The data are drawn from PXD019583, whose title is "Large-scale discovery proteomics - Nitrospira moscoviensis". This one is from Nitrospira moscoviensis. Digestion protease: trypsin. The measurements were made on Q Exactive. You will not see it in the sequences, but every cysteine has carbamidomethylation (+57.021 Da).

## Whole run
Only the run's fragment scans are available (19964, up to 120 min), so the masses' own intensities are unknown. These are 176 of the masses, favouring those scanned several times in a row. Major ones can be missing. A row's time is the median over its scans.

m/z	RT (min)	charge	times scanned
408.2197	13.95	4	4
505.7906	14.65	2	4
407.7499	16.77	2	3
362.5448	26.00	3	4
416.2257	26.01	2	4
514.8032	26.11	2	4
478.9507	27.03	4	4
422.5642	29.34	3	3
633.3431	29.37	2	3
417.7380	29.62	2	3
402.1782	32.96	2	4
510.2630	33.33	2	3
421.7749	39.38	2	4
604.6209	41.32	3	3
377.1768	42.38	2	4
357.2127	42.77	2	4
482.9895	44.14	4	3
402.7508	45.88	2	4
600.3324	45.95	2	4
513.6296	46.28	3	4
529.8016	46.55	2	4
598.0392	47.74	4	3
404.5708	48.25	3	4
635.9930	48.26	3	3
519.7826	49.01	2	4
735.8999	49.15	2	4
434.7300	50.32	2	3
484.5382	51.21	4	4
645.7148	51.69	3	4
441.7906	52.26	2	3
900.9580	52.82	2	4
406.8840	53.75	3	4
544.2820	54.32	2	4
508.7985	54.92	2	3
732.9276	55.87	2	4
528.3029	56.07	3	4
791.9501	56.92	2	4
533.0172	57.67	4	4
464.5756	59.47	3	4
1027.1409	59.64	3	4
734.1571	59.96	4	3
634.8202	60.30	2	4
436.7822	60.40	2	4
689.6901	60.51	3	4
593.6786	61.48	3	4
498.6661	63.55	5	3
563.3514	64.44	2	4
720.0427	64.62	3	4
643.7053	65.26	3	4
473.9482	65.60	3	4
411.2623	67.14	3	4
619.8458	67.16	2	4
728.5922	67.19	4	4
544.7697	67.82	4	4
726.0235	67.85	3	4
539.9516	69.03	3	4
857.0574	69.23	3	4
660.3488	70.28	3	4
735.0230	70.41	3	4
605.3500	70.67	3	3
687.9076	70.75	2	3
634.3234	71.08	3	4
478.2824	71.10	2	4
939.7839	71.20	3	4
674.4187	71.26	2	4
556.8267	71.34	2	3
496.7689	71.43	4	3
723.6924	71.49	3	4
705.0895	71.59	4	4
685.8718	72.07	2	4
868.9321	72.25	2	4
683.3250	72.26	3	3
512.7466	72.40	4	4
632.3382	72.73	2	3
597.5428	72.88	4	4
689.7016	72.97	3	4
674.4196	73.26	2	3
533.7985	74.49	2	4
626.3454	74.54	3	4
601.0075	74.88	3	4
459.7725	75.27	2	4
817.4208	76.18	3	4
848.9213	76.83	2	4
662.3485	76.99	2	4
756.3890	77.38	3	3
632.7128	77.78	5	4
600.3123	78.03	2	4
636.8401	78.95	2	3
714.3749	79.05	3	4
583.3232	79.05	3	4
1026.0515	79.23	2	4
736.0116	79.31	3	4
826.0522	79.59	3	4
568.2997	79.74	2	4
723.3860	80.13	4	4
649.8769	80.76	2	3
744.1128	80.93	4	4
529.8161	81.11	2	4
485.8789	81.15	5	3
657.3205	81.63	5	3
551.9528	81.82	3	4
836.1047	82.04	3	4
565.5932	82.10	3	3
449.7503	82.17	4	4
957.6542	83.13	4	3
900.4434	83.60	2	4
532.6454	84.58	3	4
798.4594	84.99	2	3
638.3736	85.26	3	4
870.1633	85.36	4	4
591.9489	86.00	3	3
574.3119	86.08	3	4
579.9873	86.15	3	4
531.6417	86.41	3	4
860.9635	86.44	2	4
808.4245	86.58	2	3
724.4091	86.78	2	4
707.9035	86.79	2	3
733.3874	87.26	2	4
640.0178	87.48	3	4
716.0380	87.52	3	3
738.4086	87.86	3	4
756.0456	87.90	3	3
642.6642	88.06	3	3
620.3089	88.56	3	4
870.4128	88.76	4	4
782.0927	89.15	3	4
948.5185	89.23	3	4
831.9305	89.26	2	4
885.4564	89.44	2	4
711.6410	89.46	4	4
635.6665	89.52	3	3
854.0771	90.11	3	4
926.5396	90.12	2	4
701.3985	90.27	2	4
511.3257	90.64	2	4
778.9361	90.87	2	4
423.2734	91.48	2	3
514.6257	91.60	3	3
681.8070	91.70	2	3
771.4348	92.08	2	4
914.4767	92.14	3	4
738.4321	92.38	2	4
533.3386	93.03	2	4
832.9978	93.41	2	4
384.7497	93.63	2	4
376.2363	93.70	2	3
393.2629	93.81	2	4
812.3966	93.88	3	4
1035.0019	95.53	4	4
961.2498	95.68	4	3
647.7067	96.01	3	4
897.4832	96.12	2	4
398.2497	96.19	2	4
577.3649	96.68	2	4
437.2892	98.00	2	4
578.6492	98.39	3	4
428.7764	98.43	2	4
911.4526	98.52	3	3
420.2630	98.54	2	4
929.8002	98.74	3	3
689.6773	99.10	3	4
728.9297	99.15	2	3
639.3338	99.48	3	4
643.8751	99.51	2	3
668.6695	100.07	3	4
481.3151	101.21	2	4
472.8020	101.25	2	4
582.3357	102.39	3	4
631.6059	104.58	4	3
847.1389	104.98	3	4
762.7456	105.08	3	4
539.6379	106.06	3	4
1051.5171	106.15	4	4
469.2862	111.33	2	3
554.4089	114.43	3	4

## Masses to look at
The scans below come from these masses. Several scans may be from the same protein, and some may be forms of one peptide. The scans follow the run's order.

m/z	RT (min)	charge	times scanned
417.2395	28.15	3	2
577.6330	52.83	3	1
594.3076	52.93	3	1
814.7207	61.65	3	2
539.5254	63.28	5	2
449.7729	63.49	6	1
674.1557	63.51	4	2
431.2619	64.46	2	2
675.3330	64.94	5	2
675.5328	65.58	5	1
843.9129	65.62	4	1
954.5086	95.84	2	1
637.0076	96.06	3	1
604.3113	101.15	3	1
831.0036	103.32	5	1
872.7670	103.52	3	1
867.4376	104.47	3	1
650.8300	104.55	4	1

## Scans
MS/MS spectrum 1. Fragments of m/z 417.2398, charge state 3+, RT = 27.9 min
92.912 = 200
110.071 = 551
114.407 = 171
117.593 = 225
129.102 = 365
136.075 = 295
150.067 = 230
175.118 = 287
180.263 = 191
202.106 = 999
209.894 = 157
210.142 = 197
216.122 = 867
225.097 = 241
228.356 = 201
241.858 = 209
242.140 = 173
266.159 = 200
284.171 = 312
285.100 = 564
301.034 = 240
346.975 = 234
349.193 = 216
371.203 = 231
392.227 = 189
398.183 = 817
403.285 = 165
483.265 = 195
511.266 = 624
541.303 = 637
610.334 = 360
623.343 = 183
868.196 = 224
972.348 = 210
Peptide candidates:
1. M(ox)HLIVVGLSHK (prob. 99%)
Peak annotations:
92.912 = 200 "none"
110.071 = 551 "immonium H"
114.407 = 171 "none"
117.593 = 225 "none"
129.102 = 365 "y1-H2O"
136.075 = 295 "none"
150.067 = 230 "none"
175.118 = 287 "none"
180.263 = 191 "none"
202.106 = 999 "none"
209.894 = 157 "none"
210.142 = 197 "none"
216.122 = 867 "none"
225.097 = 241 "none"
228.356 = 201 "none"
241.858 = 209 "none"
242.140 = 173 "none"
266.159 = 200 "y2-H2O"
284.171 = 312 "y2"
285.100 = 564 "b2"
301.034 = 240 "none"
346.975 = 234 "none"
349.193 = 216 "none"
371.203 = 231 "y3"
392.227 = 189 "none"
398.183 = 817 "b3"
403.285 = 165 "none"
483.265 = 195 "none"
511.266 = 624 "b4"
541.303 = 637 "y5"
610.334 = 360 "b5"
623.343 = 183 "y6-NH3"
868.196 = 224 "none"
972.348 = 210 "none"

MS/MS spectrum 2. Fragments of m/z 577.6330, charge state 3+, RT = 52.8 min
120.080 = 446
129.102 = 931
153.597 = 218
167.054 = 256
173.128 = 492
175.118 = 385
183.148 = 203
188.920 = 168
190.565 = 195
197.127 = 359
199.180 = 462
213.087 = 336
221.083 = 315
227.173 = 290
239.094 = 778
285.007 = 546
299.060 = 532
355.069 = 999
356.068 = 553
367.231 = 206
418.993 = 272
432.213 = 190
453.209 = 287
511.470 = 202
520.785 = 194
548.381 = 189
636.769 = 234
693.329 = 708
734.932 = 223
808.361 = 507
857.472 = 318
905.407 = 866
Peptide candidates:
1. MKPVIGVTPDFNAGER (prob. 90%)
Peak annotations:
120.080 = 446 "immonium F"
129.102 = 931 "none"
153.597 = 218 "none"
167.054 = 256 "none"
173.128 = 492 "none"
175.118 = 385 "y1"
183.148 = 203 "none"
188.920 = 168 "none"
190.565 = 195 "none"
197.127 = 359 "none"
199.180 = 462 "none"
213.087 = 336 "none"
221.083 = 315 "none"
227.173 = 290 "none"
239.094 = 778 "none"
285.007 = 546 "none"
299.060 = 532 "none"
355.069 = 999 "none"
356.068 = 553 "none"
367.231 = 206 "int PVIG"
418.993 = 272 "none"
432.213 = 190 "y4"
453.209 = 287 "y8++"
511.470 = 202 "none"
520.785 = 194 "none"
548.381 = 189 "none"
636.769 = 234 "none"
693.329 = 708 "y6"
734.932 = 223 "none"
808.361 = 507 "y7"
857.472 = 318 "none"
905.407 = 866 "y8"

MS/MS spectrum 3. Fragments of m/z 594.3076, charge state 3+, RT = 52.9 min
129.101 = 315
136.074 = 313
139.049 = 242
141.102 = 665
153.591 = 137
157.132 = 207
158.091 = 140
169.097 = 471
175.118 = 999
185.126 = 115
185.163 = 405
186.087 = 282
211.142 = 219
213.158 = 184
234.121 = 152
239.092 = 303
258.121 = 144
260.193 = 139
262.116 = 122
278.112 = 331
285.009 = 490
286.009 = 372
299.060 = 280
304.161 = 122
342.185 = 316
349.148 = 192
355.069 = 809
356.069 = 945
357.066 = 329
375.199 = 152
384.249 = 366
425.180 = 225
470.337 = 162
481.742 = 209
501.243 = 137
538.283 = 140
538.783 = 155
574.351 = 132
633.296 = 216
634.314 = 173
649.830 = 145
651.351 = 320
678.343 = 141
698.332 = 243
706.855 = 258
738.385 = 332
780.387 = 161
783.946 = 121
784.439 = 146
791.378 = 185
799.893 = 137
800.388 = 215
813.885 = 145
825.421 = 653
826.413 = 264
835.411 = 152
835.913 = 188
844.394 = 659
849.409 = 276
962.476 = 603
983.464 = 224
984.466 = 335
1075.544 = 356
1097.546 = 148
Peptide candidates:
1. PAYNFILHSSPLHER (prob. 99%)
Peak annotations:
129.101 = 315 "none"
136.074 = 313 "immonium Y"
139.049 = 242 "none"
141.102 = 665 "a2"
153.591 = 137 "none"
157.132 = 207 "none"
158.091 = 140 "y1-NH3"
169.097 = 471 "b2"
175.118 = 999 "y1"
185.126 = 115 "none"
185.163 = 405 "none"
186.087 = 282 "none"
211.142 = 219 "none"
213.158 = 184 "none"
234.121 = 152 "none"
239.092 = 303 "none"
258.121 = 144 "none"
260.193 = 139 "none"
262.116 = 122 "none"
278.112 = 331 "none"
285.009 = 490 "none"
286.009 = 372 "none"
299.060 = 280 "none"
304.161 = 122 "y2"
342.185 = 316 "none"
349.148 = 192 "int AYN"
355.069 = 809 "none"
356.069 = 945 "none"
357.066 = 329 "none"
375.199 = 152 "int NFI"
384.249 = 366 "none"
425.180 = 225 "int YNF"
470.337 = 162 "none"
481.742 = 209 "y8++"
501.243 = 137 "none"
538.283 = 140 "y9++"
538.783 = 155 "y9++ isotope"
574.351 = 132 "none"
633.296 = 216 "none"
634.314 = 173 "none"
649.830 = 145 "none"
651.351 = 320 "y5"
678.343 = 141 "none"
698.332 = 243 "none"
706.855 = 258 "none"
738.385 = 332 "y6"
780.387 = 161 "none"
783.946 = 121 "none"
784.439 = 146 "none"
791.378 = 185 "none"
799.893 = 137 "none"
800.388 = 215 "none"
813.885 = 145 "none"
825.421 = 653 "y7"
826.413 = 264 "none"
835.411 = 152 "none"
835.913 = 188 "none"
844.394 = 659 "none"
849.409 = 276 "none"
962.476 = 603 "y8"
983.464 = 224 "none"
984.466 = 335 "none"
1075.544 = 356 "y9"
1097.546 = 148 "none"

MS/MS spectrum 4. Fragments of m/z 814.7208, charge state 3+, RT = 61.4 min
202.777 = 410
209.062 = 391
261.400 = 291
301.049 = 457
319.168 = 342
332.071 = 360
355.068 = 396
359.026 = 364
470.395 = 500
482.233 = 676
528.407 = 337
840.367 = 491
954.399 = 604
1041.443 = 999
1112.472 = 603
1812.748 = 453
Peptide candidates:
1. LKTMLVDQICQASGGPCTYSGR (prob. 90%)
Peak annotations:
202.777 = 410 "none"
209.062 = 391 "none"
261.400 = 291 "none"
301.049 = 457 "none"
319.168 = 342 "y3"
332.071 = 360 "none"
355.068 = 396 "none"
359.026 = 364 "none"
470.395 = 500 "none"
482.233 = 676 "y4"
528.407 = 337 "none"
840.367 = 491 "y7"
954.399 = 604 "y9"
1041.443 = 999 "y10"
1112.472 = 603 "y11"
1812.748 = 453 "none"

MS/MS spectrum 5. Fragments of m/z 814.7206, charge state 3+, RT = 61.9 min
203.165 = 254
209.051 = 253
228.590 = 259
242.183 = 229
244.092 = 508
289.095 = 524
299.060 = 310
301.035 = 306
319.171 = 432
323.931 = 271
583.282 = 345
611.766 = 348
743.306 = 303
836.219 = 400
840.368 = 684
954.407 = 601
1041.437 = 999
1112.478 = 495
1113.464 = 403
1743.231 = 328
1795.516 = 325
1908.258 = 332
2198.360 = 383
The same precursor as scan 4 and at about the same time. The peaks in common include that scan's y3, y7, y9, y10 and y11.
Peptide candidates:
1. LKTMLVDQICQASGGPCTYSGR (prob. 90%)
Peak annotations:
203.165 = 254 "none"
209.051 = 253 "none"
228.590 = 259 "none"
242.183 = 229 "b2"
244.092 = 508 "int DQ"
289.095 = 524 "int CQ"
299.060 = 310 "none"
301.035 = 306 "none"
319.171 = 432 "y3"
323.931 = 271 "none"
583.282 = 345 "y5"
611.766 = 348 "y12-H2O++"
743.306 = 303 "y6"
836.219 = 400 "none"
840.368 = 684 "y7"
954.407 = 601 "y9"
1041.437 = 999 "y10"
1112.478 = 495 "y11"
1113.464 = 403 "none"
1743.231 = 328 "none"
1795.516 = 325 "none"
1908.258 = 332 "none"
2198.360 = 383 "none"

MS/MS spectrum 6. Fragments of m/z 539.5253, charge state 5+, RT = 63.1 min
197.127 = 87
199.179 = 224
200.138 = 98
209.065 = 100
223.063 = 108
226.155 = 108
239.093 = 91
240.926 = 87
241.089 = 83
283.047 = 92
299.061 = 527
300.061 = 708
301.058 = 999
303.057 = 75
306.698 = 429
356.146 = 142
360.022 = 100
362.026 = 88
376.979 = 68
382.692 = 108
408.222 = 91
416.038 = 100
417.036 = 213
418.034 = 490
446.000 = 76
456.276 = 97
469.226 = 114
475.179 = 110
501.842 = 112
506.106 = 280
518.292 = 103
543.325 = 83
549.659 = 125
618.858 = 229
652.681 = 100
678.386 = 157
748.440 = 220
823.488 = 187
Peptide candidates:
1. IIPKPEELKPIAKPIDLADLRPAR (prob. 60%)
Peak annotations:
197.127 = 87 "none"
199.179 = 224 "a2"
200.138 = 98 "none"
209.065 = 100 "none"
223.063 = 108 "none"
226.155 = 108 "none"
239.093 = 91 "none"
240.926 = 87 "none"
241.089 = 83 "none"
283.047 = 92 "none"
299.061 = 527 "none"
300.061 = 708 "none"
301.058 = 999 "none"
303.057 = 75 "none"
306.698 = 429 "y5++"
356.146 = 142 "none"
360.022 = 100 "none"
362.026 = 88 "none"
376.979 = 68 "none"
382.692 = 108 "none"
408.222 = 91 "none"
416.038 = 100 "none"
417.036 = 213 "none"
418.034 = 490 "none"
446.000 = 76 "none"
456.276 = 97 "y8++"
469.226 = 114 "none"
475.179 = 110 "none"
501.842 = 112 "none"
506.106 = 280 "none"
518.292 = 103 "none"
543.325 = 83 "none"
549.659 = 125 "none"
618.858 = 229 "y11++"
652.681 = 100 "none"
678.386 = 157 "none"
748.440 = 220 "none"
823.488 = 187 "y15++"

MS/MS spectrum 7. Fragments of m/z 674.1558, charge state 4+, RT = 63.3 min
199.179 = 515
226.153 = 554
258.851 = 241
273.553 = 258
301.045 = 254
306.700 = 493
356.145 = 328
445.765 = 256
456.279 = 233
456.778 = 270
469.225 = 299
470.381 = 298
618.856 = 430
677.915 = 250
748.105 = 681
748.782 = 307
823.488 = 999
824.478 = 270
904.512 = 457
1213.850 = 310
Peptide candidates:
1. IIPKPEELKPIAKPIDLADLRPAR (prob. 60%)
Peak annotations:
199.179 = 515 "a2"
226.153 = 554 "int PK"
258.851 = 241 "none"
273.553 = 258 "none"
301.045 = 254 "none"
306.700 = 493 "y5++"
356.145 = 328 "int PEE"
445.765 = 256 "none"
456.279 = 233 "y8++"
456.778 = 270 "y8++ isotope"
469.225 = 299 "none"
470.381 = 298 "none"
618.856 = 430 "y11++"
677.915 = 250 "none"
748.105 = 681 "y20+++"
748.782 = 307 "none"
823.488 = 999 "y15++"
824.478 = 270 "none"
904.512 = 457 "none"
1213.850 = 310 "none"

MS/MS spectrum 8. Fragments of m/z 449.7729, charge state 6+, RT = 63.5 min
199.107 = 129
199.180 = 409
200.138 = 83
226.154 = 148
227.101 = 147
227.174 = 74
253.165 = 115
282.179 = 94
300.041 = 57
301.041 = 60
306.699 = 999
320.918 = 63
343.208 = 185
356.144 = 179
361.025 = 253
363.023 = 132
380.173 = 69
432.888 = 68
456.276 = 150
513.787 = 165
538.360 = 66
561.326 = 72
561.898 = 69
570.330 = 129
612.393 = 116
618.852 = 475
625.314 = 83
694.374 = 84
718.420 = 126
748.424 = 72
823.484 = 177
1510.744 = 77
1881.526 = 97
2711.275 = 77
Peptide candidates:
1. IIPKPEELKPIAKPIDLADLRPAR (prob. 90%)
Peak annotations:
199.107 = 129 "int PE-CO"
199.180 = 409 "a2"
200.138 = 83 "int AK"
226.154 = 148 "int PK"
227.101 = 147 "int PE"
227.174 = 74 "b2"
253.165 = 115 "none"
282.179 = 94 "int PIA"
300.041 = 57 "none"
301.041 = 60 "none"
306.699 = 999 "y5++"
320.918 = 63 "none"
343.208 = 185 "y3"
356.144 = 179 "int PEE"
361.025 = 253 "none"
363.023 = 132 "none"
380.173 = 69 "none"
432.888 = 68 "none"
456.276 = 150 "y8++"
513.787 = 165 "y9++"
538.360 = 66 "none"
561.326 = 72 "y10-H2O++"
561.898 = 69 "none"
570.330 = 129 "y10++"
612.393 = 116 "y5"
618.852 = 475 "y11++"
625.314 = 83 "int PIDLAD"
694.374 = 84 "int PKPEEL"
718.420 = 126 "y13++"
748.424 = 72 "none"
823.484 = 177 "y15++"
1510.744 = 77 "none"
1881.526 = 97 "none"
2711.275 = 77 "none"

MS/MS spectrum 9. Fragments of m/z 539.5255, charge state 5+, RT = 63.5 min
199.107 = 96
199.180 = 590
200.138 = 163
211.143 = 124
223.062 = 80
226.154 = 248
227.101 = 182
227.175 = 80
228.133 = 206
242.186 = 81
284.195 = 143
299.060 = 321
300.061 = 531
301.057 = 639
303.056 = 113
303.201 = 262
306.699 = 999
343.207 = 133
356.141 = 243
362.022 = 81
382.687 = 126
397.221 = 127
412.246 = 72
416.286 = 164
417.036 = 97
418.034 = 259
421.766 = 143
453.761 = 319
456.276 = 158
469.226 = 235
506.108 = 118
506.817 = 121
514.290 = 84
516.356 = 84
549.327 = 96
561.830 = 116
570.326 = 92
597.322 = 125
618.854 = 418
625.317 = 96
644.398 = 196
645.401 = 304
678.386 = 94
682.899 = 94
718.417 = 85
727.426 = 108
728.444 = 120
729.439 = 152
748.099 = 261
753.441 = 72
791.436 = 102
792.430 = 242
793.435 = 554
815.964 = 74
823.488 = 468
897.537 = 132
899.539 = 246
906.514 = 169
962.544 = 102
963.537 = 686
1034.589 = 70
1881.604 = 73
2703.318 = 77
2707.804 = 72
The same neutral mass as scan 8, at another charge and at about the same time. Recurring here: scan 8's b2, y3, y5++, y8++, y10++, y11++, y13++ and y15++.
Peptide candidates:
1. IIPKPEELKPIAKPIDLADLRPAR (prob. 90%)
Peak annotations:
199.107 = 96 "none"
199.180 = 590 "a2"
200.138 = 163 "none"
211.143 = 124 "none"
223.062 = 80 "none"
226.154 = 248 "none"
227.101 = 182 "none"
227.175 = 80 "b2"
228.133 = 206 "none"
242.186 = 81 "none"
284.195 = 143 "none"
299.060 = 321 "none"
300.061 = 531 "none"
301.057 = 639 "none"
303.056 = 113 "none"
303.201 = 262 "none"
306.699 = 999 "y5++"
343.207 = 133 "y3"
356.141 = 243 "int PEE"
362.022 = 81 "none"
382.687 = 126 "none"
397.221 = 127 "none"
412.246 = 72 "none"
416.286 = 164 "none"
417.036 = 97 "none"
418.034 = 259 "none"
421.766 = 143 "none"
453.761 = 319 "none"
456.276 = 158 "y8++"
469.226 = 235 "int PEEL"
506.108 = 118 "none"
506.817 = 121 "none"
514.290 = 84 "none"
516.356 = 84 "none"
549.327 = 96 "y15+++"
561.830 = 116 "none"
570.326 = 92 "y10++"
597.322 = 125 "int PEELK"
618.854 = 418 "y11++"
625.317 = 96 "int PIDLAD"
644.398 = 196 "none"
645.401 = 304 "none"
678.386 = 94 "none"
682.899 = 94 "y12++"
718.417 = 85 "y13++"
727.426 = 108 "y6"
728.444 = 120 "none"
729.439 = 152 "none"
748.099 = 261 "y20+++"
753.441 = 72 "none"
791.436 = 102 "none"
792.430 = 242 "none"
793.435 = 554 "none"
815.964 = 74 "none"
823.488 = 468 "y15++"
897.537 = 132 "none"
899.539 = 246 "none"
906.514 = 169 "none"
962.544 = 102 "none"
963.537 = 686 "none"
1034.589 = 70 "none"
1881.604 = 73 "none"
2703.318 = 77 "none"
2707.804 = 72 "none"

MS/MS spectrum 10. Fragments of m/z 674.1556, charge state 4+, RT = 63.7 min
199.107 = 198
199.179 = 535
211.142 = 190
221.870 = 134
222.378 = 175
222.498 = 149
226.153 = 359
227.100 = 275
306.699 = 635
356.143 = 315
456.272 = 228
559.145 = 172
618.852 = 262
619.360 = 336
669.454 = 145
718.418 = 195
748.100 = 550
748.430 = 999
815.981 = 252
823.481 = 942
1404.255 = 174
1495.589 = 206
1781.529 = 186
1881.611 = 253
The same neutral mass as scan 8, in a different charge state and at about the same time. Shared peaks include scan 8's y5++, y8++, y11++, y13++ and y15++.
Peptide candidates:
1. IIPKPEELKPIAKPIDLADLRPAR (prob. 90%)
Peak annotations:
199.107 = 198 "int PE-CO"
199.179 = 535 "a2"
211.142 = 190 "int IP"
221.870 = 134 "none"
222.378 = 175 "none"
222.498 = 149 "none"
226.153 = 359 "int PK"
227.100 = 275 "int PE"
306.699 = 635 "y5++"
356.143 = 315 "int PEE"
456.272 = 228 "y8++"
559.145 = 172 "none"
618.852 = 262 "y11++"
619.360 = 336 "none"
669.454 = 145 "none"
718.418 = 195 "y13++"
748.100 = 550 "y20+++"
748.430 = 999 "y20+++ isotope"
815.981 = 252 "none"
823.481 = 942 "y15++"
1404.255 = 174 "none"
1495.589 = 206 "none"
1781.529 = 186 "none"
1881.611 = 253 "none"

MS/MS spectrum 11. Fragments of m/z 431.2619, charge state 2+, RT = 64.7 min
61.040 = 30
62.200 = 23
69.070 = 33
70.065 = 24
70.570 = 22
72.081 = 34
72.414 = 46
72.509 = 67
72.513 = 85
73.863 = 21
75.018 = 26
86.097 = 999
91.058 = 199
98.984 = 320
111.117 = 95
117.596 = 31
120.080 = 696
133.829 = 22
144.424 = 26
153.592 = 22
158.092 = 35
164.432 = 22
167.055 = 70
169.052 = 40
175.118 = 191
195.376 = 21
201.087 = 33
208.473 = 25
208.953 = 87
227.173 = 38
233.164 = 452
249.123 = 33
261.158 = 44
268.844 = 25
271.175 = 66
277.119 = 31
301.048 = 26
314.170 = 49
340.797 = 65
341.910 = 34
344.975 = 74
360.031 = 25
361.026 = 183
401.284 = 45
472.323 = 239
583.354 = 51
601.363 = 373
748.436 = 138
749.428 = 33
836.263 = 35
Peptide candidates:
1. LFEALLR (prob. 99%)
Peak annotations:
61.040 = 30 "none"
62.200 = 23 "none"
69.070 = 33 "none"
70.065 = 24 "none"
70.570 = 22 "none"
72.081 = 34 "none"
72.414 = 46 "none"
72.509 = 67 "none"
72.513 = 85 "none"
73.863 = 21 "none"
75.018 = 26 "none"
86.097 = 999 "immonium L/I"
91.058 = 199 "none"
98.984 = 320 "none"
111.117 = 95 "none"
117.596 = 31 "none"
120.080 = 696 "immonium F"
133.829 = 22 "none"
144.424 = 26 "none"
153.592 = 22 "none"
158.092 = 35 "y1-NH3"
164.432 = 22 "none"
167.055 = 70 "none"
169.052 = 40 "none"
175.118 = 191 "y1"
195.376 = 21 "none"
201.087 = 33 "int EA"
208.473 = 25 "none"
208.953 = 87 "none"
227.173 = 38 "int LL"
233.164 = 452 "a2"
249.123 = 33 "int FE-CO"
261.158 = 44 "b2"
268.844 = 25 "none"
271.175 = 66 "y2-NH3"
277.119 = 31 "int FE"
301.048 = 26 "none"
314.170 = 49 "int EAL"
340.797 = 65 "none"
341.910 = 34 "none"
344.975 = 74 "none"
360.031 = 25 "none"
361.026 = 183 "none"
401.284 = 45 "y3"
472.323 = 239 "y4"
583.354 = 51 "y5-H2O"
601.363 = 373 "y5"
748.436 = 138 "y6"
749.428 = 33 "none"
836.263 = 35 "none"

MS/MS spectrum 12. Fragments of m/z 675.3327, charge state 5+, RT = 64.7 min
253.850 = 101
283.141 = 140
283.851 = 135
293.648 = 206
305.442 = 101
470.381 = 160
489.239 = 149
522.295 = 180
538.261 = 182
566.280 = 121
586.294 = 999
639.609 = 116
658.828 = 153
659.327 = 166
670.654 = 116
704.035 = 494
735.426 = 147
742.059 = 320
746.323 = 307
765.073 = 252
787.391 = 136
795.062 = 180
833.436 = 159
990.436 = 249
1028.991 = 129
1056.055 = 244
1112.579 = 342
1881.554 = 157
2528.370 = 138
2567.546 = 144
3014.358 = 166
Peptide candidates:
1. N(deam)GRPHEFVHLQPARPISTALCPFCPGQER (prob. 80%)
Peak annotations:
253.850 = 101 "none"
283.141 = 140 "int PGQ"
283.851 = 135 "none"
293.648 = 206 "y5++"
305.442 = 101 "none"
470.381 = 160 "none"
489.239 = 149 "y4"
522.295 = 180 "none"
538.261 = 182 "b9++"
566.280 = 121 "none"
586.294 = 999 "y5"
639.609 = 116 "none"
658.828 = 153 "b11++"
659.327 = 166 "b11++ isotope"
670.654 = 116 "none"
704.035 = 494 "b19+++"
735.426 = 147 "none"
742.059 = 320 "none"
746.323 = 307 "y6"
765.073 = 252 "none"
787.391 = 136 "none"
795.062 = 180 "b21+++"
833.436 = 159 "none"
990.436 = 249 "y8"
1028.991 = 129 "y18++"
1056.055 = 244 "none"
1112.579 = 342 "none"
1881.554 = 157 "none"
2528.370 = 138 "none"
2567.546 = 144 "none"
3014.358 = 166 "none"

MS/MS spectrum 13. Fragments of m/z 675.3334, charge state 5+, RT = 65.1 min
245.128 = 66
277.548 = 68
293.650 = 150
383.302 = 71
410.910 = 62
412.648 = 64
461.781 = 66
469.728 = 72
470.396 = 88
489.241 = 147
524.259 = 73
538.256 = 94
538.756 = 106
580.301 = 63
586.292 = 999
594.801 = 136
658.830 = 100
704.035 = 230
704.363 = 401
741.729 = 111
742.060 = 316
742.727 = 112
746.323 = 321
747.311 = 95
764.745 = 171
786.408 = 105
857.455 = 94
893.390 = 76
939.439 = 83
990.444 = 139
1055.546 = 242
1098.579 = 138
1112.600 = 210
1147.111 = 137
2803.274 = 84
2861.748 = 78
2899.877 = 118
Peptide candidates:
1. N(deam)GRPHEFVHLQPARPISTALCPFCPGQER (prob. 80%)
Peak annotations:
245.128 = 66 "int PF"
277.548 = 68 "none"
293.650 = 150 "y5++"
383.302 = 71 "none"
410.910 = 62 "none"
412.648 = 64 "none"
461.781 = 66 "none"
469.728 = 72 "b8++"
470.396 = 88 "none"
489.241 = 147 "y4"
524.259 = 73 "none"
538.256 = 94 "b9++"
538.756 = 106 "b9++ isotope"
580.301 = 63 "none"
586.292 = 999 "y5"
594.801 = 136 "b10++"
658.830 = 100 "b11++"
704.035 = 230 "b19+++"
704.363 = 401 "none"
741.729 = 111 "b20+++"
742.060 = 316 "none"
742.727 = 112 "none"
746.323 = 321 "y6"
747.311 = 95 "none"
764.745 = 171 "none"
786.408 = 105 "none"
857.455 = 94 "none"
893.390 = 76 "y7"
939.439 = 83 "none"
990.444 = 139 "y8"
1055.546 = 242 "b19++"
1098.579 = 138 "none"
1112.600 = 210 "none"
1147.111 = 137 "none"
2803.274 = 84 "none"
2861.748 = 78 "none"
2899.877 = 118 "none"

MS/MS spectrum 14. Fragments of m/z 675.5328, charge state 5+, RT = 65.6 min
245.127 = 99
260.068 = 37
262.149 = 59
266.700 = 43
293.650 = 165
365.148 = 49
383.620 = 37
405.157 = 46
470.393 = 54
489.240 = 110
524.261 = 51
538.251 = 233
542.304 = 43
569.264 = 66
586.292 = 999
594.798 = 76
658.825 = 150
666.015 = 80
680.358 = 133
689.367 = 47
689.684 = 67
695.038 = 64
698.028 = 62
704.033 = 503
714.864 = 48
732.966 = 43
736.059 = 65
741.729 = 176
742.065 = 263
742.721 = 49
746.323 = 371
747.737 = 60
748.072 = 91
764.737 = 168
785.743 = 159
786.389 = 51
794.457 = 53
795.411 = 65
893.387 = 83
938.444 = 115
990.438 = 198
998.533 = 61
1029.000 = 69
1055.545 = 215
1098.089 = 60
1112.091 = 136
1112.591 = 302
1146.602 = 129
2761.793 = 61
Peptide candidates:
1. N(deam)GRPHEFVHLQPARPISTALCPFCPGQER via the M+1 peak (prob. 90%)
Peak annotations:
245.127 = 99 "int PF"
260.068 = 37 "none"
262.149 = 59 "none"
266.700 = 43 "none"
293.650 = 165 "y5++"
365.148 = 49 "y6-NH3++"
383.620 = 37 "none"
405.157 = 46 "int CPF"
470.393 = 54 "none"
489.240 = 110 "y4"
524.261 = 51 "none"
538.251 = 233 "b9++"
542.304 = 43 "none"
569.264 = 66 "y5-NH3"
586.292 = 999 "y5"
594.798 = 76 "b10++"
658.825 = 150 "b11++"
666.015 = 80 "none"
680.358 = 133 "b18+++"
689.367 = 47 "none"
689.684 = 67 "none"
695.038 = 64 "none"
698.028 = 62 "none"
704.033 = 503 "b19+++"
714.864 = 48 "none"
732.966 = 43 "none"
736.059 = 65 "none"
741.729 = 176 "b20+++"
742.065 = 263 "b20+++ isotope"
742.721 = 49 "none"
746.323 = 371 "y6"
747.737 = 60 "none"
748.072 = 91 "none"
764.737 = 168 "none"
785.743 = 159 "none"
786.389 = 51 "none"
794.457 = 53 "none"
795.411 = 65 "none"
893.387 = 83 "y7"
938.444 = 115 "b8"
990.438 = 198 "y8"
998.533 = 61 "none"
1029.000 = 69 "y18++"
1055.545 = 215 "b19++"
1098.089 = 60 "none"
1112.091 = 136 "b20++"
1112.591 = 302 "b20++ isotope"
1146.602 = 129 "none"
2761.793 = 61 "none"

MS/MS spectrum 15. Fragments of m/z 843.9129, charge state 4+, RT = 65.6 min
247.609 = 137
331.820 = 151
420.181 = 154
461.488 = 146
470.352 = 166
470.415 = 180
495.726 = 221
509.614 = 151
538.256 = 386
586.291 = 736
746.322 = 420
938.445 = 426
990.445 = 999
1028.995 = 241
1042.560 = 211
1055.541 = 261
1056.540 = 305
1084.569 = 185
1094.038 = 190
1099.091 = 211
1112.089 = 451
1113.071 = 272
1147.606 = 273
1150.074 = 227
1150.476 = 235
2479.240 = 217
Peptide candidates:
1. N(deam)GRPHEFVHLQPARPISTALCPFCPGQER (prob. 65%)
Peak annotations:
247.609 = 137 "none"
331.820 = 151 "none"
420.181 = 154 "none"
461.488 = 146 "none"
470.352 = 166 "none"
470.415 = 180 "none"
495.726 = 221 "y8++"
509.614 = 151 "none"
538.256 = 386 "b9++"
586.291 = 736 "y5"
746.322 = 420 "y6"
938.445 = 426 "b8"
990.445 = 999 "y8"
1028.995 = 241 "y18++"
1042.560 = 211 "none"
1055.541 = 261 "b19++"
1056.540 = 305 "none"
1084.569 = 185 "none"
1094.038 = 190 "none"
1099.091 = 211 "none"
1112.089 = 451 "b20++"
1113.071 = 272 "none"
1147.606 = 273 "none"
1150.074 = 227 "none"
1150.476 = 235 "y9"
2479.240 = 217 "none"

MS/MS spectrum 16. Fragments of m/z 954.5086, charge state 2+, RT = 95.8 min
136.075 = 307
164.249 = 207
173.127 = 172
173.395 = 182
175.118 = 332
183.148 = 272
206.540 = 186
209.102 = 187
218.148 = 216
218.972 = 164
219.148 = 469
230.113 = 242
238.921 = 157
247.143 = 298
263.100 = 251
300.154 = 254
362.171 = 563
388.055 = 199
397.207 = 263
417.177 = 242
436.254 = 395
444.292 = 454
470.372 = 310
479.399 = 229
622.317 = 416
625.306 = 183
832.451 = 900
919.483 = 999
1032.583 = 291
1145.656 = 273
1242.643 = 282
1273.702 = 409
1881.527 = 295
Peptide candidates:
1. VFDATTGALLSPIGEAFAK (prob. 99%)
Peak annotations:
136.075 = 307 "none"
164.249 = 207 "none"
173.127 = 172 "none"
173.395 = 182 "none"
175.118 = 332 "none"
183.148 = 272 "none"
206.540 = 186 "none"
209.102 = 187 "none"
218.148 = 216 "y2"
218.972 = 164 "none"
219.148 = 469 "a2"
230.113 = 242 "int TGA"
238.921 = 157 "none"
247.143 = 298 "b2"
263.100 = 251 "int FD"
300.154 = 254 "int IGE"
362.171 = 563 "b3"
388.055 = 199 "none"
397.207 = 263 "int PIGE"
417.177 = 242 "none"
436.254 = 395 "y4"
444.292 = 454 "none"
470.372 = 310 "none"
479.399 = 229 "none"
622.317 = 416 "y6"
625.306 = 183 "none"
832.451 = 900 "y8"
919.483 = 999 "y9"
1032.583 = 291 "y10"
1145.656 = 273 "y11"
1242.643 = 282 "none"
1273.702 = 409 "y13"
1881.527 = 295 "none"

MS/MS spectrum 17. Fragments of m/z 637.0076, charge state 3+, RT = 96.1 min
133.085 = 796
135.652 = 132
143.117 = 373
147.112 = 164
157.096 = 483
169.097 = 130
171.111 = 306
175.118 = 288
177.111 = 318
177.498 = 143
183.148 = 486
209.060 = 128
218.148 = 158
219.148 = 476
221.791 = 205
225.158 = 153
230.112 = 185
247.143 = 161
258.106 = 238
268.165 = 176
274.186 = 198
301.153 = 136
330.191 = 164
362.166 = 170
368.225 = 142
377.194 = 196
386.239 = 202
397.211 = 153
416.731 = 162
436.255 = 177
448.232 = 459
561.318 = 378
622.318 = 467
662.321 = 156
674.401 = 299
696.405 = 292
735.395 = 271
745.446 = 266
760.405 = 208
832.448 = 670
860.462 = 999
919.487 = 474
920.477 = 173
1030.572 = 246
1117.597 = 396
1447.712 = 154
Peptide candidates:
1. VFDATTGALLSPIGEAFAK via the M+1 peak (prob. 99%)
Peak annotations:
133.085 = 796 "none"
135.652 = 132 "none"
143.117 = 373 "none"
147.112 = 164 "y1"
157.096 = 483 "none"
169.097 = 130 "none"
171.111 = 306 "none"
175.118 = 288 "none"
177.111 = 318 "none"
177.498 = 143 "none"
183.148 = 486 "none"
209.060 = 128 "none"
218.148 = 158 "y2"
219.148 = 476 "a2"
221.791 = 205 "none"
225.158 = 153 "none"
230.112 = 185 "int TGA"
247.143 = 161 "b2"
258.106 = 238 "int GEA"
268.165 = 176 "int PIG"
274.186 = 198 "none"
301.153 = 136 "none"
330.191 = 164 "none"
362.166 = 170 "b3"
368.225 = 142 "none"
377.194 = 196 "none"
386.239 = 202 "none"
397.211 = 153 "none"
416.731 = 162 "y8++"
436.255 = 177 "y4"
448.232 = 459 "none"
561.318 = 378 "none"
622.318 = 467 "y6"
662.321 = 156 "none"
674.401 = 299 "none"
696.405 = 292 "none"
735.395 = 271 "y7"
745.446 = 266 "none"
760.405 = 208 "none"
832.448 = 670 "y8"
860.462 = 999 "none"
919.487 = 474 "y9"
920.477 = 173 "none"
1030.572 = 246 "none"
1117.597 = 396 "none"
1447.712 = 154 "none"

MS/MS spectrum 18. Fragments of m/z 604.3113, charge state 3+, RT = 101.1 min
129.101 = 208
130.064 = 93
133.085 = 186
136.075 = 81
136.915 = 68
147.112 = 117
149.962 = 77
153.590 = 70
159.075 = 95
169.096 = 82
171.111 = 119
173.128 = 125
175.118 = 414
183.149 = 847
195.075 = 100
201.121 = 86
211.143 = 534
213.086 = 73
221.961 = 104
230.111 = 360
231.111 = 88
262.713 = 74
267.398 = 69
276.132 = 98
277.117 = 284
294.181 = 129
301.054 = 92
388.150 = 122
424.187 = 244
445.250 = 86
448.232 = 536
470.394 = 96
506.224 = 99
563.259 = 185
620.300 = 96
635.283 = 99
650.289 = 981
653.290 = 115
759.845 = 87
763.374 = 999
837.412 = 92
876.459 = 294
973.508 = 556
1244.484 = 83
Peptide candidates:
1. TQFEFLAPILSDCLR via the M+1 peak (prob. 99%)
Peak annotations:
129.101 = 208 "none"
130.064 = 93 "none"
133.085 = 186 "none"
136.075 = 81 "none"
136.915 = 68 "none"
147.112 = 117 "none"
149.962 = 77 "none"
153.590 = 70 "none"
159.075 = 95 "none"
169.096 = 82 "int AP"
171.111 = 119 "none"
173.128 = 125 "int LS-CO"
175.118 = 414 "y1"
183.149 = 847 "int PI-CO"
195.075 = 100 "none"
201.121 = 86 "int LS"
211.143 = 534 "int PI"
213.086 = 73 "b2-NH3"
221.961 = 104 "none"
230.111 = 360 "b2"
231.111 = 88 "none"
262.713 = 74 "none"
267.398 = 69 "none"
276.132 = 98 "int QF"
277.117 = 284 "int FE"
294.181 = 129 "none"
301.054 = 92 "none"
388.150 = 122 "none"
424.187 = 244 "int FEF"
445.250 = 86 "none"
448.232 = 536 "y3"
470.394 = 96 "none"
506.224 = 99 "b4"
563.259 = 185 "y4"
620.300 = 96 "none"
635.283 = 99 "b5-H2O"
650.289 = 981 "y5"
653.290 = 115 "b5"
759.845 = 87 "none"
763.374 = 999 "y6"
837.412 = 92 "b7"
876.459 = 294 "y7"
973.508 = 556 "y8"
1244.484 = 83 "none"

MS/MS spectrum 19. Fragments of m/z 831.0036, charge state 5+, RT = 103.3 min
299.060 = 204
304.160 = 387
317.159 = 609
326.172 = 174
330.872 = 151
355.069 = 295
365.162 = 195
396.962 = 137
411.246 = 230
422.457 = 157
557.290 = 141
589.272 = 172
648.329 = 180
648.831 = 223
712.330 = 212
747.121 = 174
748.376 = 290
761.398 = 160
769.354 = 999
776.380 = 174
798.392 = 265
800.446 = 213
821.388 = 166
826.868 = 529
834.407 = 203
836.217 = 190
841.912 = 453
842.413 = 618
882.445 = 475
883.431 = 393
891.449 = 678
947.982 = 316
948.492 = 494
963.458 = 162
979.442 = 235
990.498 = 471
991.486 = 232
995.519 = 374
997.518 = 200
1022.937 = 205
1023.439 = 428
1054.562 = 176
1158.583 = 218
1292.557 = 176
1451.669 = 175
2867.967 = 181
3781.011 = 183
Peptide candidates:
1. FGGMPVAFDQFKDEMASADIVLVSTGAAHYLIGADDVHR (prob. 90%)
Peak annotations:
299.060 = 204 "none"
304.160 = 387 "none"
317.159 = 609 "none"
326.172 = 174 "none"
330.872 = 151 "none"
355.069 = 295 "none"
365.162 = 195 "none"
396.962 = 137 "none"
411.246 = 230 "y3"
422.457 = 157 "none"
557.290 = 141 "none"
589.272 = 172 "b6"
648.329 = 180 "y11++"
648.831 = 223 "y11++ isotope"
712.330 = 212 "y6"
747.121 = 174 "none"
748.376 = 290 "none"
761.398 = 160 "none"
769.354 = 999 "y7"
776.380 = 174 "none"
798.392 = 265 "y15++"
800.446 = 213 "none"
821.388 = 166 "none"
826.868 = 529 "none"
834.407 = 203 "none"
836.217 = 190 "none"
841.912 = 453 "y16++"
842.413 = 618 "y16++ isotope"
882.445 = 475 "y8"
883.431 = 393 "none"
891.449 = 678 "y17++"
947.982 = 316 "y18++"
948.492 = 494 "none"
963.458 = 162 "none"
979.442 = 235 "none"
990.498 = 471 "none"
991.486 = 232 "none"
995.519 = 374 "y9"
997.518 = 200 "y19++"
1022.937 = 205 "b19++"
1023.439 = 428 "b19++ isotope"
1054.562 = 176 "none"
1158.583 = 218 "y10"
1292.557 = 176 "none"
1451.669 = 175 "none"
2867.967 = 181 "none"
3781.011 = 183 "none"

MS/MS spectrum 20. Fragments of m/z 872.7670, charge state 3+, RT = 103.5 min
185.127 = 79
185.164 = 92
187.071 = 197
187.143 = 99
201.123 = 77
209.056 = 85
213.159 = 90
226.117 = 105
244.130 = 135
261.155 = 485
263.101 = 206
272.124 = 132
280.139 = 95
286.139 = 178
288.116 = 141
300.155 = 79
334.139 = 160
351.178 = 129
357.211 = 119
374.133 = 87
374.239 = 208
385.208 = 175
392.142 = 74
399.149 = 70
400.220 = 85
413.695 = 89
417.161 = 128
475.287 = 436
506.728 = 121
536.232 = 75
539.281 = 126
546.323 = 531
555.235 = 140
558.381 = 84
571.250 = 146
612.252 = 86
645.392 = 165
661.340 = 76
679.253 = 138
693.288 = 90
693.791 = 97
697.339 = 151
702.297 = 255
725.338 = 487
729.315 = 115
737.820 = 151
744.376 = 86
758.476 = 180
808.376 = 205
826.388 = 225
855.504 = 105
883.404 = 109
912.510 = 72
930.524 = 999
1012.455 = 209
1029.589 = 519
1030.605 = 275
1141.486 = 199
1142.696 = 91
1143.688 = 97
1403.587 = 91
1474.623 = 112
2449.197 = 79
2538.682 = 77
Peptide candidates:
1. AAHAGM(ox)GITGEEFDALVGDLVATLNK (prob. 99%)
Peak annotations:
185.127 = 79 "int AL"
185.164 = 92 "int LV-CO"
187.071 = 197 "int GE"
187.143 = 99 "none"
201.123 = 77 "none"
209.056 = 85 "none"
213.159 = 90 "int LV"
226.117 = 105 "none"
244.130 = 135 "y2-NH3"
261.155 = 485 "y2"
263.101 = 206 "int FD"
272.124 = 132 "int VGD"
280.139 = 95 "b3"
286.139 = 178 "int GDL"
288.116 = 141 "int TGE"
300.155 = 79 "int DAL"
334.139 = 160 "int FDA"
351.178 = 129 "b4"
357.211 = 119 "y3-NH3"
374.133 = 87 "int EFD-H2O"
374.239 = 208 "y3"
385.208 = 175 "int LVGD"
392.142 = 74 "int EFD"
399.149 = 70 "none"
400.220 = 85 "int ATLN"
413.695 = 89 "b9++"
417.161 = 128 "int TGEE"
475.287 = 436 "y4"
506.728 = 121 "b11++"
536.232 = 75 "none"
539.281 = 126 "none"
546.323 = 531 "y5"
555.235 = 140 "b6"
558.381 = 84 "none"
571.250 = 146 "b12++"
612.252 = 86 "b7"
645.392 = 165 "y6"
661.340 = 76 "b8-CH4SO"
679.253 = 138 "none"
693.288 = 90 "b14-H2O++"
693.791 = 97 "b14-H2O++ isotope"
697.339 = 151 "a8"
702.297 = 255 "b14++"
725.338 = 487 "b8"
729.315 = 115 "none"
737.820 = 151 "b15++"
744.376 = 86 "none"
758.476 = 180 "y7"
808.376 = 205 "b9-H2O"
826.388 = 225 "b9"
855.504 = 105 "none"
883.404 = 109 "b10"
912.510 = 72 "y9-H2O"
930.524 = 999 "y9"
1012.455 = 209 "b11"
1029.589 = 519 "y10"
1030.605 = 275 "none"
1141.486 = 199 "b12"
1142.696 = 91 "none"
1143.688 = 97 "none"
1403.587 = 91 "b14"
1474.623 = 112 "b15"
2449.197 = 79 "none"
2538.682 = 77 "none"

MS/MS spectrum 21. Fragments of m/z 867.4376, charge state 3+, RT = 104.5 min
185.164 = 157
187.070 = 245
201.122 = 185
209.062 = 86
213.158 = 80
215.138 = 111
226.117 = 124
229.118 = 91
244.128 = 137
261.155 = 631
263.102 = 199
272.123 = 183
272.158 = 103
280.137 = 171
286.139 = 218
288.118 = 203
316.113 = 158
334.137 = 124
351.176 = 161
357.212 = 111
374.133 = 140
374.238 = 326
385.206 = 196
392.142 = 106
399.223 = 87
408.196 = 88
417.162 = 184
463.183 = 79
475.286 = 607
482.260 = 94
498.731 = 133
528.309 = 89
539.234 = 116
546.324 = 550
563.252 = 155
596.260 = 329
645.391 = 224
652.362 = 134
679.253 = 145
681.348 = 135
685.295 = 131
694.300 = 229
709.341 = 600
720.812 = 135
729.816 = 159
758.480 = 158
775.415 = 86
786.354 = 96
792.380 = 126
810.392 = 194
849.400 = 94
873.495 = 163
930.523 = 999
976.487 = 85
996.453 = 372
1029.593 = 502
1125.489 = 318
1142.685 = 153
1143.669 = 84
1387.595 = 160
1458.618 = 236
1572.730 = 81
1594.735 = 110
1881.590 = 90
Compared with scan 20, the neutral mass is about 15.99 Da lighter. Shared peaks include scan 20's y2, y3, y4, y5, y6, y7, y9 and y10. Moved by the same mass: that scan's b6 to 539.23, b7 to 596.26, b8 to 709.34, b9 to 810.39, b11 to 996.45.
Peptide candidates:
1. AAHAGMGITGEEFDALVGDLVATLNK (prob. 99%)
Peak annotations:
185.164 = 157 "int LV-CO"
187.070 = 245 "int GE"
201.122 = 185 "int DL-CO"
209.062 = 86 "none"
213.158 = 80 "int LV"
215.138 = 111 "int IT"
226.117 = 124 "none"
229.118 = 91 "int DL"
244.128 = 137 "y2-NH3"
261.155 = 631 "y2"
263.102 = 199 "int FD"
272.123 = 183 "int VGD"
272.158 = 103 "int GIT"
280.137 = 171 "b3"
286.139 = 218 "int GDL"
288.118 = 203 "int TGE"
316.113 = 158 "int GEE"
334.137 = 124 "int FDA"
351.176 = 161 "b4"
357.212 = 111 "y3-NH3"
374.133 = 140 "int EFD-H2O"
374.238 = 326 "y3"
385.206 = 196 "int LVGD"
392.142 = 106 "int EFD"
399.223 = 87 "int DALV"
408.196 = 88 "b5"
417.162 = 184 "int TGEE"
463.183 = 79 "int GEEF"
475.286 = 607 "y4"
482.260 = 94 "none"
498.731 = 133 "b11++"
528.309 = 89 "y5-H2O"
539.234 = 116 "b6"
546.324 = 550 "y5"
563.252 = 155 "b12++"
596.260 = 329 "b7"
645.391 = 224 "y6"
652.362 = 134 "none"
679.253 = 145 "none"
681.348 = 135 "a8"
685.295 = 131 "b14-H2O++"
694.300 = 229 "b14++"
709.341 = 600 "b8"
720.812 = 135 "b15-H2O++"
729.816 = 159 "b15++"
758.480 = 158 "y7"
775.415 = 86 "none"
786.354 = 96 "b16++"
792.380 = 126 "b9-H2O"
810.392 = 194 "b9"
849.400 = 94 "b10-H2O"
873.495 = 163 "y8"
930.523 = 999 "y9"
976.487 = 85 "none"
996.453 = 372 "b11"
1029.593 = 502 "y10"
1125.489 = 318 "b12"
1142.685 = 153 "y11"
1143.669 = 84 "none"
1387.595 = 160 "b14"
1458.618 = 236 "b15"
1572.730 = 81 "none"
1594.735 = 110 "none"
1881.590 = 90 "none"

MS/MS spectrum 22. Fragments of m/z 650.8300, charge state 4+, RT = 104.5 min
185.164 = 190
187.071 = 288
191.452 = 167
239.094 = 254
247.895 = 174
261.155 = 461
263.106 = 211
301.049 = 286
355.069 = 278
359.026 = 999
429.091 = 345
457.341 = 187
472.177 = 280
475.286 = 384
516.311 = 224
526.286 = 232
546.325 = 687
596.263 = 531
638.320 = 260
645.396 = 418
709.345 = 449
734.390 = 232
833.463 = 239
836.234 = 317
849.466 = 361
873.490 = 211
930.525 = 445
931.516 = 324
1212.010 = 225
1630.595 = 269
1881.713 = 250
The same neutral mass as scan 21, in a different charge state and at about the same time. Recurring here: that scan's b7, b8, y2, y4, y5, y6, y8 and y9.
Peptide candidates:
1. AAHAGMGITGEEFDALVGDLVATLNK (prob. 90%)
Peak annotations:
185.164 = 190 "none"
187.071 = 288 "none"
191.452 = 167 "none"
239.094 = 254 "none"
247.895 = 174 "none"
261.155 = 461 "y2"
263.106 = 211 "none"
301.049 = 286 "none"
355.069 = 278 "none"
359.026 = 999 "none"
429.091 = 345 "none"
457.341 = 187 "none"
472.177 = 280 "none"
475.286 = 384 "y4"
516.311 = 224 "none"
526.286 = 232 "none"
546.325 = 687 "y5"
596.263 = 531 "b7"
638.320 = 260 "none"
645.396 = 418 "y6"
709.345 = 449 "b8"
734.390 = 232 "none"
833.463 = 239 "none"
836.234 = 317 "none"
849.466 = 361 "none"
873.490 = 211 "y8"
930.525 = 445 "y9"
931.516 = 324 "none"
1212.010 = 225 "none"
1630.595 = 269 "none"
1881.713 = 250 "none"

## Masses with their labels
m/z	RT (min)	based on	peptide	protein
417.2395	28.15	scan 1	M(ox)HLIVVGLSHK	hemA
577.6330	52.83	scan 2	MKPVIGVTPDFNAGER	gamma-glutamyl-gamma-aminobutyrate hydrolase (A0A0K2G6R9)
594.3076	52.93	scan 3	PAYNFILHSSPLHER	galT
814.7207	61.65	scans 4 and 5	LKTMLVDQICQASGGPCTYSGR	Hemoglobin-like protein HbN (Modular protein) (Modular protein) (A0A0K2GHS1) (or a close relative)
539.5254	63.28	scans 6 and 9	IIPKPEELKPIAKPIDLADLRPAR	PepSY domain-containing protein (A0A0K2GAZ8)
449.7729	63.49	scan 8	IIPKPEELKPIAKPIDLADLRPAR	PepSY domain-containing protein (A0A0K2GAZ8)
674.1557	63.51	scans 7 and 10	IIPKPEELKPIAKPIDLADLRPAR	PepSY domain-containing protein (A0A0K2GAZ8)
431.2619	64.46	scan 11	LFEALLR	gamma-glutamyl-gamma-aminobutyrate hydrolase (A0A0K2G6R9)
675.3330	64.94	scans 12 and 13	N(deam)GRPHEFVHLQPARPISTALCPFCPGQER (uncertain)	galT, if the peptide is right
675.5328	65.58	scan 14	N(deam)GRPHEFVHLQPARPISTALCPFCPGQER via the M+1 peak	galT
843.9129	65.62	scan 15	N(deam)GRPHEFVHLQPARPISTALCPFCPGQER (uncertain)	galT, if the peptide is right
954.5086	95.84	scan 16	VFDATTGALLSPIGEAFAK	PepSY domain-containing protein (A0A0K2GAZ8)
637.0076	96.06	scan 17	VFDATTGALLSPIGEAFAK via the M+1 peak	PepSY domain-containing protein (A0A0K2GAZ8)
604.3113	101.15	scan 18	TQFEFLAPILSDCLR via the M+1 peak	galT
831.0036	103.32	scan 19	FGGMPVAFDQFKDEMASADIVLVSTGAAHYLIGADDVHR	hemA
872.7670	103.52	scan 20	AAHAGM(ox)GITGEEFDALVGDLVATLNK	Hemoglobin-like protein HbN (Modular protein) (Modular protein) (A0A0K2GHS1) (or a close relative)
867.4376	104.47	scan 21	AAHAGMGITGEEFDALVGDLVATLNK	Hemoglobin-like protein HbN (Modular protein) (Modular protein) (A0A0K2GHS1) (or a close relative)
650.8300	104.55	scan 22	AAHAGMGITGEEFDALVGDLVATLNK	Hemoglobin-like protein HbN (Modular protein) (Modular protein) (A0A0K2GHS1) (or a close relative)

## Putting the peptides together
- Scans 1 and 19: 2 peptides of Glutamyl-tRNA reductase (hemA, A0A0K2GC53). These scans cover residues 1-11 and 227-265 of its 460 residues.
- Scans 2 and 11: 2 peptides of gamma-glutamyl-gamma-aminobutyrate hydrolase (NITMOv2_0185, A0A0K2G6R9). These scans cover residues 1-16 and 233-239 of its 246 residues.
- Scans 3, 14 and 18: 3 peptides of Galactose-1-phosphate uridylyltransferase (galT, A0A0K2GGP8). These scans cover residues 21-49, 251-265 and 274-288 of its 334 residues. Scans 12, 13 and 15 may belong here too.
- Scans 4, 5, 20, 21 and 22: 2 peptides of Hemoglobin-like protein HbN (Modular protein) (Modular protein) (NITMOv2_4131, A0A0K2GHS1). These scans cover residues 76-97 and 101-126 of its 306 residues.
- Scans 8, 9, 10, 16 and 17: 2 peptides of PepSY domain-containing protein (NITMOv2_1615, A0A0K2GAZ8). These scans cover residues 97-115 and 282-305 of its 481 residues. Scans 6 and 7 may belong here too.